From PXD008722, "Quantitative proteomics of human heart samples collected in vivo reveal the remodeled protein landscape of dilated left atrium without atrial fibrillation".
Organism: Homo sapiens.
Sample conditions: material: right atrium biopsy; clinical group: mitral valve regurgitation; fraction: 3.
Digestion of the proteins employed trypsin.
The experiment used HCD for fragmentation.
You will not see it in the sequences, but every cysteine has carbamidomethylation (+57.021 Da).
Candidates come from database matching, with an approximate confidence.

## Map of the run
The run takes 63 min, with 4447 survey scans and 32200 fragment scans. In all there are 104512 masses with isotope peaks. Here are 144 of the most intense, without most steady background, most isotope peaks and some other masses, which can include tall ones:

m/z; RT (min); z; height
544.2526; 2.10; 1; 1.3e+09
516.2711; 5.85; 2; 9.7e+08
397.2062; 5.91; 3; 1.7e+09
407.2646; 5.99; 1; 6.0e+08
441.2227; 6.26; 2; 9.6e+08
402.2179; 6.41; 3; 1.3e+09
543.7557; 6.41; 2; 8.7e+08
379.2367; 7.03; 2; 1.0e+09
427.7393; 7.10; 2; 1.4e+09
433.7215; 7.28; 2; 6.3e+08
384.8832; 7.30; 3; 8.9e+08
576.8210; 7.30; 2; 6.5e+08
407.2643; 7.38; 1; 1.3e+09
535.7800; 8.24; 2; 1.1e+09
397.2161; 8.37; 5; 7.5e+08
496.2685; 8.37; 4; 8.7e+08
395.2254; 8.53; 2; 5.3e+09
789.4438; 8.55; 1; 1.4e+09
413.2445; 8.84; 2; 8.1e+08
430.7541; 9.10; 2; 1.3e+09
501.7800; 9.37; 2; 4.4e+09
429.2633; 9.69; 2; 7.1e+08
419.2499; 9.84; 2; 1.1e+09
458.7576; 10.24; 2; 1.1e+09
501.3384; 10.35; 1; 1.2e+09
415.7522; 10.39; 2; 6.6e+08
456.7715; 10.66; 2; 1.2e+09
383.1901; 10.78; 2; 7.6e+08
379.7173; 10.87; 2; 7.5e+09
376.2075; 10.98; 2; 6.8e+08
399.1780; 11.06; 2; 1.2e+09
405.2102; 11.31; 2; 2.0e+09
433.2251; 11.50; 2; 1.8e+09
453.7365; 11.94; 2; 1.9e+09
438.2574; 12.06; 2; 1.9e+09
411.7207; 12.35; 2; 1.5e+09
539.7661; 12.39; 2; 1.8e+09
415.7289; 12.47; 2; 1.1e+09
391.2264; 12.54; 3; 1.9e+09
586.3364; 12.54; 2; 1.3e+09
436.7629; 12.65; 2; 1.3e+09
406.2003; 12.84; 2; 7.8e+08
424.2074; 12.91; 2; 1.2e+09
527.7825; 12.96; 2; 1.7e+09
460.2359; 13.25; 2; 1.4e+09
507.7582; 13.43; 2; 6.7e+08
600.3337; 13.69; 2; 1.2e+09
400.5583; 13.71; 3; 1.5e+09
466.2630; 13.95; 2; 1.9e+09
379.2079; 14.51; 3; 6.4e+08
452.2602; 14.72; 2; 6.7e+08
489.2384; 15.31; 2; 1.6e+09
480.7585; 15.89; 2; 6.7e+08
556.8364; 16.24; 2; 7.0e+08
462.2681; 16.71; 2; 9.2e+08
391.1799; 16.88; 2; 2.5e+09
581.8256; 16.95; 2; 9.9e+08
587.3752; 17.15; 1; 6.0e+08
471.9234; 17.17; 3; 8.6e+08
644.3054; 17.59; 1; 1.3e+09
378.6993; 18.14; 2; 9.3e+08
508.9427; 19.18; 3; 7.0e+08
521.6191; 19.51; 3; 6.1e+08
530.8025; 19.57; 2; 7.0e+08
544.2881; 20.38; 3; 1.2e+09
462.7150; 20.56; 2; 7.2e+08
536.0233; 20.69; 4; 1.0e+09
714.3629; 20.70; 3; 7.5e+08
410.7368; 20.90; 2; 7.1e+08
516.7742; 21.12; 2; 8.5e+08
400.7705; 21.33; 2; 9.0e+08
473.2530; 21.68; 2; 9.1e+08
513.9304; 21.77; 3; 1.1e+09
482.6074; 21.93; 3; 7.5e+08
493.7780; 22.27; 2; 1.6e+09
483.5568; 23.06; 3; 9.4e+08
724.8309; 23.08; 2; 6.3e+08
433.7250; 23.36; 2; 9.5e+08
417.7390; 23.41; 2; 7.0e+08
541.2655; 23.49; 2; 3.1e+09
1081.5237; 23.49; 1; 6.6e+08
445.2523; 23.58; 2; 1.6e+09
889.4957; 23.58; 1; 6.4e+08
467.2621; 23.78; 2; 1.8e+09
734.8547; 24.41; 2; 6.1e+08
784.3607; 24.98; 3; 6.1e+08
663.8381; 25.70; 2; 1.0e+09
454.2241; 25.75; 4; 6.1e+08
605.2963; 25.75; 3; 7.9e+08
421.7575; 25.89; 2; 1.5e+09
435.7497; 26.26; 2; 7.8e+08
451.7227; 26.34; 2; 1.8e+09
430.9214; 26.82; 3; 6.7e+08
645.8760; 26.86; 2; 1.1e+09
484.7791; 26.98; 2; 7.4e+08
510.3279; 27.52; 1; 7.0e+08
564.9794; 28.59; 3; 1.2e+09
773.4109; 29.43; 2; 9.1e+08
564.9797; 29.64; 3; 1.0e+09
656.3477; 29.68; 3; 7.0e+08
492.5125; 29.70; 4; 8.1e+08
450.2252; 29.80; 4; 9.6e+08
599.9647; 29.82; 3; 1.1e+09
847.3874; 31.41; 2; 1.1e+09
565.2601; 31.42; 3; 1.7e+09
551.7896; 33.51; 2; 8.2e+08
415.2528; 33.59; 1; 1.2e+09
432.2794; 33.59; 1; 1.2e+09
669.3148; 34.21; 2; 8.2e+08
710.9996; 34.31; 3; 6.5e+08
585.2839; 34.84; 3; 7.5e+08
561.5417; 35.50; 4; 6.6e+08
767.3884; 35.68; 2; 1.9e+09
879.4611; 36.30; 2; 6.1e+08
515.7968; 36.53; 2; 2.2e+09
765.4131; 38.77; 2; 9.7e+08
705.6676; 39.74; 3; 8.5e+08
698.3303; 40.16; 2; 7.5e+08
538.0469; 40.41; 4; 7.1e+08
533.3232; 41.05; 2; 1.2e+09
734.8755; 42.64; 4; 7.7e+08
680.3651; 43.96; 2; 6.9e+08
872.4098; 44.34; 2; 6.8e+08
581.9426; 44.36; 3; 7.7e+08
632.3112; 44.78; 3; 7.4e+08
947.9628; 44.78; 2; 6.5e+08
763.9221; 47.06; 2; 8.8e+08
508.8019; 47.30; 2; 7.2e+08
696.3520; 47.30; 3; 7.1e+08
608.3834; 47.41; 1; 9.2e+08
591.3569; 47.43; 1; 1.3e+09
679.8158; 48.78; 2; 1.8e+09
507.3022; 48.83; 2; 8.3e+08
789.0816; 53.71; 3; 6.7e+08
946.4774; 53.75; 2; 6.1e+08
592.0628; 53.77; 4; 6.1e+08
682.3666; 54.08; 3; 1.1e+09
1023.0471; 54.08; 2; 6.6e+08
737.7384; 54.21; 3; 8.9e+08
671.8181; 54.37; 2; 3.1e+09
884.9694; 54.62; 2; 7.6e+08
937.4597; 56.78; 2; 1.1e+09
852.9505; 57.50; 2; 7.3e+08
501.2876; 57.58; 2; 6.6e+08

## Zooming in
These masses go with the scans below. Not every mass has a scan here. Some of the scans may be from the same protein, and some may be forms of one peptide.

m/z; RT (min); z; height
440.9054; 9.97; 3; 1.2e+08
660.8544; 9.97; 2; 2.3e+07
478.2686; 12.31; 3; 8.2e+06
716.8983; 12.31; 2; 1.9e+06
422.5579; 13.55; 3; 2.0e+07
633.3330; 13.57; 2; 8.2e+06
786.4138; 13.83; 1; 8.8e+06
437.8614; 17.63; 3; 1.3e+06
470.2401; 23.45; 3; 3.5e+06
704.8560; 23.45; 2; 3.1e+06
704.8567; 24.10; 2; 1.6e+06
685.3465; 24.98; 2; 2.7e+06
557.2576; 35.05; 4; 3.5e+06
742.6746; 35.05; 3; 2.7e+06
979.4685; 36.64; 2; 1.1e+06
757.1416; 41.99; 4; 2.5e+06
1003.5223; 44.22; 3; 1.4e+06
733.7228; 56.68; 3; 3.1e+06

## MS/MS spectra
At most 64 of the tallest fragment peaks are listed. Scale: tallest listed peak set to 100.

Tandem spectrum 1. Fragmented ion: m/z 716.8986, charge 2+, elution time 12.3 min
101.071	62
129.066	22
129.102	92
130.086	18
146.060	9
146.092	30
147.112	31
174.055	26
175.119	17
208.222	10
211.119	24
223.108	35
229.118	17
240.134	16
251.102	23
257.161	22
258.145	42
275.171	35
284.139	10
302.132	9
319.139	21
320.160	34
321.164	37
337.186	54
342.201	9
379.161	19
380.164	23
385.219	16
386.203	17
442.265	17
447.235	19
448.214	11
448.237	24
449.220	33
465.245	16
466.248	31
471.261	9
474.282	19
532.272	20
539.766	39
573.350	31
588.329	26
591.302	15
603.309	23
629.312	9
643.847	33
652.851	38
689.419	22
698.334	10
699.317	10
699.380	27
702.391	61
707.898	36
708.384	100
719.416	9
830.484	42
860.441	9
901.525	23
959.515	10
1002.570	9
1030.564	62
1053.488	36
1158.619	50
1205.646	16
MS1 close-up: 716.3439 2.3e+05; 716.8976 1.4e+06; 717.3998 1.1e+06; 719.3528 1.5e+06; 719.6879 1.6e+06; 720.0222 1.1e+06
Explained peaks: {"147.112": "y(1) +K", "275.171": "y(2) +Q", "532.272": "y(4) +EQ", "603.309": "y(5) +A", "860.441": "y(7) +EK", "959.515": "y(8) +V", "1205.646": "y(10) +FV", "474.282": "b(4)", "573.350": "b(5) +V", "702.391": "b(6) +E", "830.484": "b(7) +K", "901.525": "b(8) +A", "1030.564": "b(9) +E", "1158.619": "b(10) +Q", "643.847": "b(11)^2 +Q", "129.102": "y(1)-H2O", "130.086": "y(1)-NH3", "257.161": "y(2)-H2O", "258.145": "y(2)-NH3", "385.219": "y(3)-H2O", "386.203": "y(3)-NH3", "211.119": "b(2)-NH3", "442.265": "b(8)-H2O^2", "1002.570": "a(9)", "707.898": "prec-H2O^2", "708.384": "prec-NH3^2", "229.118": "VE internal", "101.071": "immonium Q"}
Best match: ARFVVEKAEQQK
Chance of being right: 99%
Source protein: Prohibitin 1 (PHB1, P35232)

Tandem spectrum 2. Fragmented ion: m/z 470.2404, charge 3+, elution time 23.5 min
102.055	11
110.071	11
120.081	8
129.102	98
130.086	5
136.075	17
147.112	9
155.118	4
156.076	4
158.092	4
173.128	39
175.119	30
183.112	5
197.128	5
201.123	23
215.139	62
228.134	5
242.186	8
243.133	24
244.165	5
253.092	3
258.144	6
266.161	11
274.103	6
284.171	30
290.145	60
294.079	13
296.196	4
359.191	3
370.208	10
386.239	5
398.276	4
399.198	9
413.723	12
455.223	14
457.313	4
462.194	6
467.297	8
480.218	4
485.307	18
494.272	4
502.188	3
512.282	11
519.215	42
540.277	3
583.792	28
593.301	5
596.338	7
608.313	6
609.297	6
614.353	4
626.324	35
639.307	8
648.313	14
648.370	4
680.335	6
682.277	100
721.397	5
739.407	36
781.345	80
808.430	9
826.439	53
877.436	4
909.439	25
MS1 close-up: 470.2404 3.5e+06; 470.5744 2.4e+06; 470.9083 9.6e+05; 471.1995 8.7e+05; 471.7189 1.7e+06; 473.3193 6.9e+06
Explained peaks: {"175.119": "y(1) +R", "290.145": "y(2) +D", "462.194": "y(4) +GD", "519.215": "y(5) +G", "682.277": "y(6) +Y", "781.345": "y(7) +V", "909.439": "y(8) +K", "455.223": "y(8)^2", "540.277": "y(10)^2 +GL", "583.792": "y(11)^2 +S", "648.313": "y(12)^2 +E", "243.133": "b(2) +LE", "158.092": "y(1)-NH3", "502.188": "y(5)-NH3", "639.307": "y(12)-H2O^2", "215.139": "a(2)", "242.186": "LK internal", "258.144": "SGL internal", "274.103": "ESG internal", "386.239": "SGLK internal", "398.276": "GLKV internal", "102.055": "immonium E", "136.075": "immonium Y"}
Best match: LESGLKVYGGDDR
Chance of being right: 99%
Source protein: Hydroxyacylglutathione hydrolase, mitochondrial (HAGH, Q16775)

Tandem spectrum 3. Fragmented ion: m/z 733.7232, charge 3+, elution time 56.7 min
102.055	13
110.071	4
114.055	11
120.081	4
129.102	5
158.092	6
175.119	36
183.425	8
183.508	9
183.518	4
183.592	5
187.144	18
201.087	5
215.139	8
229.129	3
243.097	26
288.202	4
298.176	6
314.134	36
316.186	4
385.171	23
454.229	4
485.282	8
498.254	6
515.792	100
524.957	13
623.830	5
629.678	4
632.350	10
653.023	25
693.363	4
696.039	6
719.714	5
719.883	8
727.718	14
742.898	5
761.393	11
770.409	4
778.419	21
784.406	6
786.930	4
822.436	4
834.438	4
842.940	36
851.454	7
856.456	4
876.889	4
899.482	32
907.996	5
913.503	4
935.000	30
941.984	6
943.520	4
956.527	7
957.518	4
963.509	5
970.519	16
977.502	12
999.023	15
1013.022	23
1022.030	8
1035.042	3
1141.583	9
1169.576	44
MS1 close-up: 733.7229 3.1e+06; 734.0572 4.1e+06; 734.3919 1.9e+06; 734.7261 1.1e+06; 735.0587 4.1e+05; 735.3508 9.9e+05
Explained peaks: {"175.119": "y(1) +R", "485.282": "y(5)", "632.350": "y(6) +F", "761.393": "y(7) +E", "515.792": "y(9)^2 +LR", "623.830": "y(11)^2 +SE", "786.930": "y(14)^2 +AVR", "851.454": "y(15)^2 +E", "907.996": "y(16)^2 +L", "943.520": "y(17)^2 +A", "653.023": "y(18)^3 +A", "696.039": "y(19)^3 +E", "114.055": "b(1) +(+42.01)-A", "243.097": "b(2) +E", "314.134": "b(3) +A", "385.171": "b(4) +A", "498.254": "b(5) +L", "1169.576": "b(11)", "719.883": "b(13)^2 +LR", "784.406": "b(14)^2 +E", "941.984": "b(17)^2 +FPA", "977.502": "b(18)^2 +A", "1013.022": "b(19)^2 +A", "158.092": "y(1)-NH3", "229.129": "y(2)-NH3", "899.482": "y(8)-H2O", "693.363": "y(12)-NH3^2", "742.898": "y(13)-NH3^2", "778.419": "y(14)-NH3^2", "842.940": "y(15)-NH3^2", "935.000": "y(17)-NH3^2", "970.519": "y(18)-NH3^2", "1035.042": "y(19)-NH3^2", "1141.583": "a(11)", "727.718": "prec-H2O^3", "201.087": "EA internal", "102.055": "immonium E", "120.081": "immonium F"}
Best match: (+42.01)-AEAALEAVRSELREFPAAAR
Chance of being right: 99%
Source protein: Bifunctional peptidase and (3S)-lysyl hydroxylase JMJD7 (JMJD7, P0C870) (or a close relative)

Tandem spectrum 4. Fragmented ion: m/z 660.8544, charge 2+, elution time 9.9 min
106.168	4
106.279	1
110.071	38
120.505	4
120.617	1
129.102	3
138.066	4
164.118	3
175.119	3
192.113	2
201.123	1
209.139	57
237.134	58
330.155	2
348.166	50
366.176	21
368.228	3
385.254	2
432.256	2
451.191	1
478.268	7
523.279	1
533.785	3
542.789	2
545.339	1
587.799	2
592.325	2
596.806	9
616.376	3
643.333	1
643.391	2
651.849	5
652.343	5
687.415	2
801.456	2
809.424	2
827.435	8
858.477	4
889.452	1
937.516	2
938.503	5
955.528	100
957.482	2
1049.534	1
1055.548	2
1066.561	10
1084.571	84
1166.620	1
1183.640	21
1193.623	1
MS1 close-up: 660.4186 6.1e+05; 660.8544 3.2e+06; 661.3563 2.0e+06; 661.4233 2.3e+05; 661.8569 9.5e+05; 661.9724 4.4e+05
Explained peaks: {"432.256": "y(3) +REK", "545.339": "y(4) +I", "616.376": "y(5) +A", "687.415": "y(6) +A", "801.456": "y(7) +N", "858.477": "y(8) +G", "955.528": "y(9) +P", "478.268": "y(9)^2", "1084.571": "y(10) +E", "542.789": "y(10)^2", "1183.640": "y(11) +V", "592.325": "y(11)^2", "237.134": "b(2) +HV", "366.176": "b(3) +E", "889.452": "b(9)", "523.279": "b(10)^2 +R", "587.799": "b(11)^2 +E", "129.102": "y(1)-H2O", "937.516": "y(9)-H2O", "938.503": "y(9)-NH3", "1066.561": "y(10)-H2O", "533.785": "y(10)-H2O^2", "1166.620": "y(11)-NH3", "348.166": "b(3)-H2O", "209.139": "a(2)", "651.849": "prec-H2O^2", "652.343": "prec-NH3^2", "110.071": "immonium H"}
Best match: HVEPGNAAIREK
Chance of being right: 99%
Source protein: Hydroxyacylglutathione hydrolase, mitochondrial (HAGH, Q16775)

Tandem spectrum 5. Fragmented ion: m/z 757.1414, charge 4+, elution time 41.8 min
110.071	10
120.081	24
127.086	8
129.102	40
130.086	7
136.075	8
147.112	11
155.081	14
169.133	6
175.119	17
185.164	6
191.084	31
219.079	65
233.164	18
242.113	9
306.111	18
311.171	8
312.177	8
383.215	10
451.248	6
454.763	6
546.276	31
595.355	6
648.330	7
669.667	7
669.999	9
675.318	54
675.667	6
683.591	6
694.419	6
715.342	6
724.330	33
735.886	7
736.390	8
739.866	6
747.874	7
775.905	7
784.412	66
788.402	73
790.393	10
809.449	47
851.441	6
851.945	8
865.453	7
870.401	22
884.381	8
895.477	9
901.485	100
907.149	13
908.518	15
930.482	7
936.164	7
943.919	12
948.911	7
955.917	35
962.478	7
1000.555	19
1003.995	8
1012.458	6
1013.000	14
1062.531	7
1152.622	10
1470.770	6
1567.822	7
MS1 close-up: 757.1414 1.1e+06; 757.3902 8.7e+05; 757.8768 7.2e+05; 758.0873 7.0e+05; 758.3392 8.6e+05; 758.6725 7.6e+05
Explained peaks: {"175.119": "y(1) +R", "312.177": "y(2) +H", "383.215": "y(3) +A", "546.276": "y(4) +Y", "675.318": "y(5) +E", "788.402": "y(6) +L", "901.485": "y(7) +I", "451.248": "y(7)^2", "1000.555": "y(8) +V", "1470.770": "y(13)", "735.886": "y(13)^2", "1567.822": "y(14) +P", "784.412": "y(14)^2", "907.149": "y(24)^3", "936.164": "y(25)^3 +S", "219.079": "b(2) +M(+15.99)A", "306.111": "b(3) +S", "715.342": "b(7)", "962.478": "b(18)^2", "1013.000": "b(19)^2 +T", "675.667": "b(19)^3", "1062.531": "b(20)^2 +V", "775.905": "y(14)-NH3^2", "155.081": "b(2)-CH4SO", "242.113": "b(3)-CH4SO", "1003.995": "b(19)-H2O^2", "191.084": "a(2)", "311.171": "PVN internal", "110.071": "immonium H", "136.075": "immonium Y", "736.390": "y(13)^2 13C"}
Best match: M(+15.99)ASPVNVKEEVKEPPGTNTVILEYAHR selected as M+1
Chance of being right: 99%
Source protein: Small membrane A-kinase anchor protein (C2orf88, Q9BSF0)

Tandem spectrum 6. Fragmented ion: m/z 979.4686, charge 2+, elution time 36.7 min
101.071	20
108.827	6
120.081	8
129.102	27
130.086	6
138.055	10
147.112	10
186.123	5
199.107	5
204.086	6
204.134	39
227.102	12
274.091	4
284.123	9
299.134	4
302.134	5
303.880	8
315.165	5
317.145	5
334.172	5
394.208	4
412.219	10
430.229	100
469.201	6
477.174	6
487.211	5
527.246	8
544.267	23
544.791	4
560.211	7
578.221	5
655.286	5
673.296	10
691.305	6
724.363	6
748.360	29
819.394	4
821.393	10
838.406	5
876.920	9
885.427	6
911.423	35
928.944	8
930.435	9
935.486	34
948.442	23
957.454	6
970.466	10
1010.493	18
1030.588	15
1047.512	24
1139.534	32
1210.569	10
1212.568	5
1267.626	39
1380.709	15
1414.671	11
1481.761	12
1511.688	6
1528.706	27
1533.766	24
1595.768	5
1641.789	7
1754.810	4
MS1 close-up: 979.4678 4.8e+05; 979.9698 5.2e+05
Explained peaks: {"147.112": "y(1) +K", "204.134": "y(2) +G", "430.229": "y(4) +PE", "544.267": "y(5) +N", "748.360": "y(7) +GF", "911.423": "y(8) +Y", "1010.493": "y(9) +V", "1139.534": "y(10) +E", "1267.626": "y(11) +K", "1380.709": "y(12) +L", "1481.761": "y(13) +T", "1641.789": "y(14) +C", "821.393": "y(14)^2", "885.427": "y(15)^2 +Q", "928.944": "y(16)^2 +S", "317.145": "b(3) +TSQ", "477.174": "b(4) +C", "578.221": "b(5) +T", "691.305": "b(6) +L", "819.394": "b(7) +K", "948.442": "b(8) +E", "1047.512": "b(9) +V", "1210.569": "b(10) +Y", "1414.671": "b(12) +GF", "1528.706": "b(13) +N", "1754.810": "b(15) +PE", "129.102": "y(1)-H2O", "130.086": "y(1)-NH3", "186.123": "y(2)-H2O", "315.165": "y(3)-H2O", "412.219": "y(4)-H2O", "527.246": "y(5)-NH3", "876.920": "y(15)-NH3^2", "299.134": "b(3)-H2O", "560.211": "b(5)-H2O", "673.296": "b(6)-H2O", "930.435": "b(8)-H2O", "1511.688": "b(13)-NH3", "970.466": "prec-H2O^2", "199.107": "PE-CO internal", "227.102": "PE internal", "284.123": "PEG internal", "101.071": "immonium Q", "120.081": "immonium F"}
Best match: TSQCTLKEVYGFNPEGK
Chance of being right: 99%
Source protein: Apolipoprotein B-100 (APOB, P04114)

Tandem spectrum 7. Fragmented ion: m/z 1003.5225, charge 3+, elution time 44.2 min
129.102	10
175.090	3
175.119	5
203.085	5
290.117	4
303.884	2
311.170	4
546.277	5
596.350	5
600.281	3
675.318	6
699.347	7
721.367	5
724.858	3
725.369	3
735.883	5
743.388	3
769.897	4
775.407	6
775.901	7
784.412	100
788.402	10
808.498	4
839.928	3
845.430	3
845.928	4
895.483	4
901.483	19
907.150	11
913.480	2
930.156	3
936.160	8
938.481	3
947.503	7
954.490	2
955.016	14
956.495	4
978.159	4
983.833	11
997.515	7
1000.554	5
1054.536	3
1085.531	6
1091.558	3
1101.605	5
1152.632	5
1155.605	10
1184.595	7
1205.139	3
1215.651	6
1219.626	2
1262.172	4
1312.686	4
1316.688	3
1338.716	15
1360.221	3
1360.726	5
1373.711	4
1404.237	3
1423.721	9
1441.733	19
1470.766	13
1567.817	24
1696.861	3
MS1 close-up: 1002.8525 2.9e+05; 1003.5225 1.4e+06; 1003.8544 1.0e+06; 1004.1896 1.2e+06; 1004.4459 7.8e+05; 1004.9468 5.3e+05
Explained peaks: {"175.119": "y(1) +R", "546.277": "y(4) +YAH", "675.318": "y(5) +E", "788.402": "y(6) +L", "901.483": "y(7) +I", "1000.554": "y(8) +V", "1101.605": "y(9) +T", "1215.651": "y(10) +N", "1316.688": "y(11) +T", "1373.711": "y(12) +G", "1470.766": "y(13) +P", "735.883": "y(13)^2", "1567.817": "y(14) +P", "784.412": "y(14)^2", "1696.861": "y(15) +E", "1091.558": "y(19)^2", "1155.605": "y(20)^2 +K", "1205.139": "y(21)^2 +V", "1262.172": "y(22)^2 +N", "1360.221": "y(24)^2 +PV", "907.150": "y(24)^3", "936.160": "y(25)^3 +S", "203.085": "b(2) +MA", "290.117": "b(3) +S", "600.281": "b(6) +PVN", "699.347": "b(7) +V", "1085.531": "b(10) +KEE", "1184.595": "b(11) +V", "1312.686": "b(12) +K", "1441.733": "b(13) +E", "721.367": "b(13)^2", "769.897": "b(14)^2 +P", "1054.536": "b(20)^2", "775.407": "y(14)-H2O^2", "775.901": "y(14)-NH3^2", "839.928": "y(15)-H2O^2", "938.481": "b(9)-H2O", "1423.721": "b(13)-H2O", "175.090": "a(2)", "997.515": "prec-H2O^3", "311.170": "PVN internal", "1360.726": "y(24)^2 13C"}
Best match: MASPVNVKEEVKEPPGTNTVILEYAHR
Chance of being right: 99%
Source protein: Small membrane A-kinase anchor protein (C2orf88, Q9BSF0)

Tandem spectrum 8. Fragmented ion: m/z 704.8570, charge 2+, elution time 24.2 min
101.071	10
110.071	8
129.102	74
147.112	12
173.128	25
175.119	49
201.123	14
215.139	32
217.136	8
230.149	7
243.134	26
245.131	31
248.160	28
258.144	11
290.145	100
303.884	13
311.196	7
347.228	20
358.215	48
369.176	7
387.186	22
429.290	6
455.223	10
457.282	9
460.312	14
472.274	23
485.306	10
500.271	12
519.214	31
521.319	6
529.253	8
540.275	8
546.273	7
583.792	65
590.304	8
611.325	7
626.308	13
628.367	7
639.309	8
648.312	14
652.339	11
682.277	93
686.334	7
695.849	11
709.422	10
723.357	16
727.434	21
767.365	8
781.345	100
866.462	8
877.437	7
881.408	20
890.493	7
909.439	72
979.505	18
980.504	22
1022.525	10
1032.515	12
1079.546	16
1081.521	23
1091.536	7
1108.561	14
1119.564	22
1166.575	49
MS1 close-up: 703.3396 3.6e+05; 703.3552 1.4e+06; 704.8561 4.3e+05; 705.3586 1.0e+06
Same neutral mass as scan 2, at another charge. Shared peaks include scan 2's y(5), y(6), y(7), y(8), y(8)^2, y(10)^2, y(11)^2 and y(12)^2.
Explained peaks: {"175.119": "y(1) +R", "290.145": "y(2) +D", "519.214": "y(5) +GGD", "682.277": "y(6) +Y", "781.345": "y(7) +V", "909.439": "y(8) +K", "455.223": "y(8)^2", "1022.525": "y(9) +L", "1079.546": "y(10) +G", "540.275": "y(10)^2", "1166.575": "y(11) +S", "583.792": "y(11)^2", "648.312": "y(12)^2 +E", "243.134": "b(2) +LE", "387.186": "b(4) +SG", "500.271": "b(5) +L", "628.367": "b(6) +K", "727.434": "b(7) +V", "890.493": "b(8) +Y", "1119.564": "b(11) +GGD", "639.309": "y(12)-H2O^2", "369.176": "b(4)-H2O", "709.422": "b(7)-H2O", "215.139": "a(2)", "472.274": "a(5)", "695.849": "prec-H2O^2", "258.144": "SGL internal"}
Best match: LESGLKVYGGDDR
Chance of being right: 99%
Source protein: Hydroxyacylglutathione hydrolase, mitochondrial (HAGH, Q16775)

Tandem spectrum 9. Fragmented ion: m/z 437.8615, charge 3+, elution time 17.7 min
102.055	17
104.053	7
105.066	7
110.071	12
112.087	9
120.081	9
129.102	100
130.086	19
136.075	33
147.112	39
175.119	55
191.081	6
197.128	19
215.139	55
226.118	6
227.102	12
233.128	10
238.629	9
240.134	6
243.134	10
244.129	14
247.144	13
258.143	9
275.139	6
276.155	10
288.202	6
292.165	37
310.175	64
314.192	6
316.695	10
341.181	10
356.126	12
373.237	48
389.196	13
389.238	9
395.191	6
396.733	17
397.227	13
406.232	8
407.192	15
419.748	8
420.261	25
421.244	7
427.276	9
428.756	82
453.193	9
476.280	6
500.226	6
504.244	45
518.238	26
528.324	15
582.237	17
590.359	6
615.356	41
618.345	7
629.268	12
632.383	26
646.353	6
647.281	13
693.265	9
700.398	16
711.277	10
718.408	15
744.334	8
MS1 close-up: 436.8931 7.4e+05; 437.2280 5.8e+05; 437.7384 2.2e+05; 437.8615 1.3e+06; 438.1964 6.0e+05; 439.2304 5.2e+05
Explained peaks: {"175.119": "y(1) +R", "453.193": "y(3) +M(+15.99)M", "227.102": "y(3)^2", "582.237": "y(4) +E", "711.277": "y(5) +E", "244.129": "b(2) +KD", "341.181": "b(3) +P", "504.244": "b(4) +Y", "389.196": "y(3)-CH4SO", "518.238": "y(4)-CH4SO", "647.281": "y(5)-CH4SO", "693.265": "y(5)-H2O", "744.334": "y(6)-CH4SO", "226.118": "b(2)-H2O", "102.055": "immonium E", "104.053": "immonium M", "112.087": "immonium R-NH3", "136.075": "immonium Y"}
Best match: KDPYPEEM(+15.99)MR
Chance of being right: 50%
Other candidates: KDPYPEEMM(+15.99)R (confidence 45%)
Positional isomers that this scan does not fully resolve.
Source protein: Tight junction protein 1 (TJP1, Q07157)

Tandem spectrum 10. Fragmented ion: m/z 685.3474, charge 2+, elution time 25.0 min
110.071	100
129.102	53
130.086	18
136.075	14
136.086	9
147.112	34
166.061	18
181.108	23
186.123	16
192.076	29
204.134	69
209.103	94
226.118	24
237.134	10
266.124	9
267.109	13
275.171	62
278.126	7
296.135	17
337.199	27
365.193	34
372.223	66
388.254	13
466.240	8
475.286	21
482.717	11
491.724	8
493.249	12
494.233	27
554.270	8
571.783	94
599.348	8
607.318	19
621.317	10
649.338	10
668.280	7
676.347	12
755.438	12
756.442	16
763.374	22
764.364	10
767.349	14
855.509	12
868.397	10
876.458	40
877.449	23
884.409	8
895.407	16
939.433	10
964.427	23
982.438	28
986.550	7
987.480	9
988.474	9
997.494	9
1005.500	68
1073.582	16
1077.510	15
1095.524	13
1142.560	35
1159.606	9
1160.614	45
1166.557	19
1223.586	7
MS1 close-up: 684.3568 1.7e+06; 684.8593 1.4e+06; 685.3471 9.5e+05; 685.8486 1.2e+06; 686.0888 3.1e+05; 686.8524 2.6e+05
Explained peaks: {"147.112": "y(1) +K", "204.134": "y(2) +G", "275.171": "y(3) +A", "388.254": "y(4) +L", "475.286": "y(5) +S", "763.374": "y(7) +CQ", "876.458": "y(8) +L", "1005.500": "y(9) +Q(+0.98)", "1142.560": "y(10) +H", "571.783": "y(10)^2", "621.317": "y(11)^2 +V", "365.193": "b(4)", "494.233": "b(5) +Q(+0.98)", "607.318": "b(6) +L", "767.349": "b(7) +C", "895.407": "b(8) +Q", "982.438": "b(9) +S", "491.724": "b(9)^2", "1095.524": "b(10) +L", "1166.557": "b(11) +A", "1223.586": "b(12) +G", "129.102": "y(1)-H2O", "130.086": "y(1)-NH3", "186.123": "y(2)-H2O", "988.474": "y(9)-NH3", "964.427": "b(9)-H2O", "482.717": "b(9)-H2O^2", "1077.510": "b(10)-H2O", "337.199": "a(4)", "466.240": "a(5)", "676.347": "prec-H2O^2", "237.134": "VH internal", "267.109": "HQ(+0.98) internal", "110.071": "immonium H"}
Best match: GAVHQ(+0.98)LCQSLAGK
Chance of being right: 99%
Source protein: Dihydropteridine reductase (QDPR, P09417)

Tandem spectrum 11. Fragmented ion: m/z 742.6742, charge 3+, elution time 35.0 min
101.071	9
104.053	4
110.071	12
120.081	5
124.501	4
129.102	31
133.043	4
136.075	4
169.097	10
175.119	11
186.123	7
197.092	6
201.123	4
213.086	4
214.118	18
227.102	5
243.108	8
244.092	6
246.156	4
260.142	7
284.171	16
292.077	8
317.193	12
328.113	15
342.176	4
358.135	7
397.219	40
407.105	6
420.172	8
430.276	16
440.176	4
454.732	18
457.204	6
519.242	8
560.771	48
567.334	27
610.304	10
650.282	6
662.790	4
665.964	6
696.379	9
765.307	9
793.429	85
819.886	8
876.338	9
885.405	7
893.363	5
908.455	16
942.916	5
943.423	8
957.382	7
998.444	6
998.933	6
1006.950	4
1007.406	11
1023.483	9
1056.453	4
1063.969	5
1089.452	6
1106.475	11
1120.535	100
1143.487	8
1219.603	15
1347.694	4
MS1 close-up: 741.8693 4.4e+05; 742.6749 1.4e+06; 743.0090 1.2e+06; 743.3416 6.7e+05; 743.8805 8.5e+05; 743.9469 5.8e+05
Explained peaks: {"175.119": "y(1) +R", "246.156": "y(2) +A", "317.193": "y(3) +A", "430.276": "y(4) +L", "567.334": "y(5) +H", "284.171": "y(5)^2", "696.379": "y(6) +E", "793.429": "y(7) +P", "397.219": "y(7)^2", "908.455": "y(8) +D", "454.732": "y(8)^2", "1023.483": "y(9) +D", "1120.535": "y(10) +P", "560.771": "y(10)^2", "1219.603": "y(11) +V", "610.304": "y(11)^2", "1347.694": "y(12) +K", "819.886": "y(14)^2 +CM", "885.405": "y(15)^2 +M", "942.916": "y(16)^2 +D", "1006.950": "y(17)^2 +Q", "1063.969": "y(18)^2 +N", "214.118": "b(2) +VN", "342.176": "b(3) +Q", "457.204": "b(4) +D", "1007.406": "b(8)", "1106.475": "b(9) +V", "998.444": "y(17)-NH3^2", "197.092": "b(2)-NH3", "440.176": "b(4)-NH3", "1089.452": "b(9)-NH3", "186.123": "a(2)", "213.086": "PD internal", "227.102": "PE internal", "243.108": "NQ internal", "244.092": "QD internal", "260.142": "MK internal", "292.077": "MC internal", "328.113": "PDD internal", "358.135": "NQD internal", "407.105": "DMC internal", "420.172": "CMK internal", "519.242": "CMKV internal", "101.071": "immonium Q", "104.053": "immonium M", "110.071": "immonium H", "133.043": "immonium C(cam)", "943.423": "y(16)^2 13C"}
Best match: VNQDMCMKVPDDPEHLAAR
Chance of being right: 99%
Source protein: Lambda-crystallin homolog (CRYL1, Q9Y2S2)

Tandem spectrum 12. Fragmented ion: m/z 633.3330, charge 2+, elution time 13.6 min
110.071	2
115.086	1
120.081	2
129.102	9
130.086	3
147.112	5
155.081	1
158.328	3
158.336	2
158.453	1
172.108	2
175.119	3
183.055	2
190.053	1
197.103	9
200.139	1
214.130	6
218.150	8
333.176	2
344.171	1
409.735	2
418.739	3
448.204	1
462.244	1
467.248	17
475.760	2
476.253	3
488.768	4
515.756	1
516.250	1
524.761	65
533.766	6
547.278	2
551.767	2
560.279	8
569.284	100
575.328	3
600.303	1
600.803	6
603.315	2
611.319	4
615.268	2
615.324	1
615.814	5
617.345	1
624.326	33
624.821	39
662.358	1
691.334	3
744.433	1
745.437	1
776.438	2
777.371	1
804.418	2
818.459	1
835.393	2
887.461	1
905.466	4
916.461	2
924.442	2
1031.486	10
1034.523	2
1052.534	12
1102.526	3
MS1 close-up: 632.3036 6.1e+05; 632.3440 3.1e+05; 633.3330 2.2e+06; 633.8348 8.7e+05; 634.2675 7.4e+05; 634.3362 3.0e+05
Explained peaks: {"147.112": "y(1) +K", "218.150": "y(2) +A", "333.176": "y(3) +N(+0.98)", "448.204": "y(4) +D", "691.334": "y(6) +SR", "804.418": "y(7) +I", "905.466": "y(8) +T", "1052.534": "y(9) +F", "214.130": "b(2) +GR", "462.244": "b(4) +FT", "575.328": "b(5) +I", "662.358": "b(6) +S", "818.459": "b(7) +R", "409.735": "b(7)^2", "467.248": "b(8)^2 +D", "524.761": "b(9)^2 +N(+0.98)", "560.279": "b(10)^2 +A", "129.102": "y(1)-H2O", "130.086": "y(1)-NH3", "200.139": "y(2)-H2O", "887.461": "y(8)-H2O", "1034.523": "y(9)-H2O", "197.103": "b(2)-NH3", "344.171": "b(3)-NH3", "916.461": "b(8)-NH3", "1031.486": "b(9)-NH3", "515.756": "b(9)-H2O^2", "516.250": "b(9)-NH3^2", "1102.526": "b(10)-NH3", "551.767": "b(10)-NH3^2", "624.326": "prec-H2O^2", "624.821": "prec-NH3^2", "120.081": "immonium F"}
Best match: GRFTISRDN(+0.98)AK
Chance of being right: 99%
Source protein: Immunoglobulin heavy variable 3-7 (IGHV3-7, P01780) (or a close relative)

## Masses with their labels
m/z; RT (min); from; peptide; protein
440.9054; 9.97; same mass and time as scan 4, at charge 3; HVEPGNAAIREK; HAGH
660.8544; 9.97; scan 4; HVEPGNAAIREK; HAGH
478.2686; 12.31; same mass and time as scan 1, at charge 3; ARFVVEKAEQQK; PHB1
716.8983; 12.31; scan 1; ARFVVEKAEQQK; PHB1
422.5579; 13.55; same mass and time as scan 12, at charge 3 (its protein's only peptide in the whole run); GRFTISRDN(+0.98)AK; IGHV3-7 (or a close relative) (rests on one peptide)
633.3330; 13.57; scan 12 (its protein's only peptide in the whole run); GRFTISRDN(+0.98)AK; IGHV3-7 (or a close relative) (rests on one peptide)
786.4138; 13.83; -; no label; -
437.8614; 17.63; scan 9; KDPYPEEM(+15.99)MR (site uncertain); TJP1
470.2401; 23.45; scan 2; LESGLKVYGGDDR; HAGH
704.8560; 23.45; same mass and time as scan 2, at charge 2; LESGLKVYGGDDR; HAGH
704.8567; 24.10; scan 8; LESGLKVYGGDDR; HAGH
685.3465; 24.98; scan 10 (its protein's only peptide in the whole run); GAVHQ(+0.98)LCQSLAGK; QDPR (rests on one peptide)
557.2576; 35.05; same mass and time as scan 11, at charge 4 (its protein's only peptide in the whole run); VNQDMCMKVPDDPEHLAAR; CRYL1 (rests on one peptide)
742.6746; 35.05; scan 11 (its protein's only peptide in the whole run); VNQDMCMKVPDDPEHLAAR; CRYL1 (rests on one peptide)
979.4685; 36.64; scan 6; TSQCTLKEVYGFNPEGK; APOB
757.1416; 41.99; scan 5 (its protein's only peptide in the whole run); M(+15.99)ASPVNVKEEVKEPPGTNTVILEYAHR selected as M+1; C2orf88 (rests on one peptide)
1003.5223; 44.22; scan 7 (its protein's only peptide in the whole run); MASPVNVKEEVKEPPGTNTVILEYAHR; C2orf88 (rests on one peptide)
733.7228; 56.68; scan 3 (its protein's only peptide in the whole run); (+42.01)-AEAALEAVRSELREFPAAAR; JMJD7 (or a close relative) (rests on one peptide)

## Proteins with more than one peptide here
- Scans 2, 4 and 8: 2 peptides of Hydroxyacylglutathione hydrolase, mitochondrial (HAGH, Q16775). These scans cover residues 117-129 and 233-244 of its 308 residues.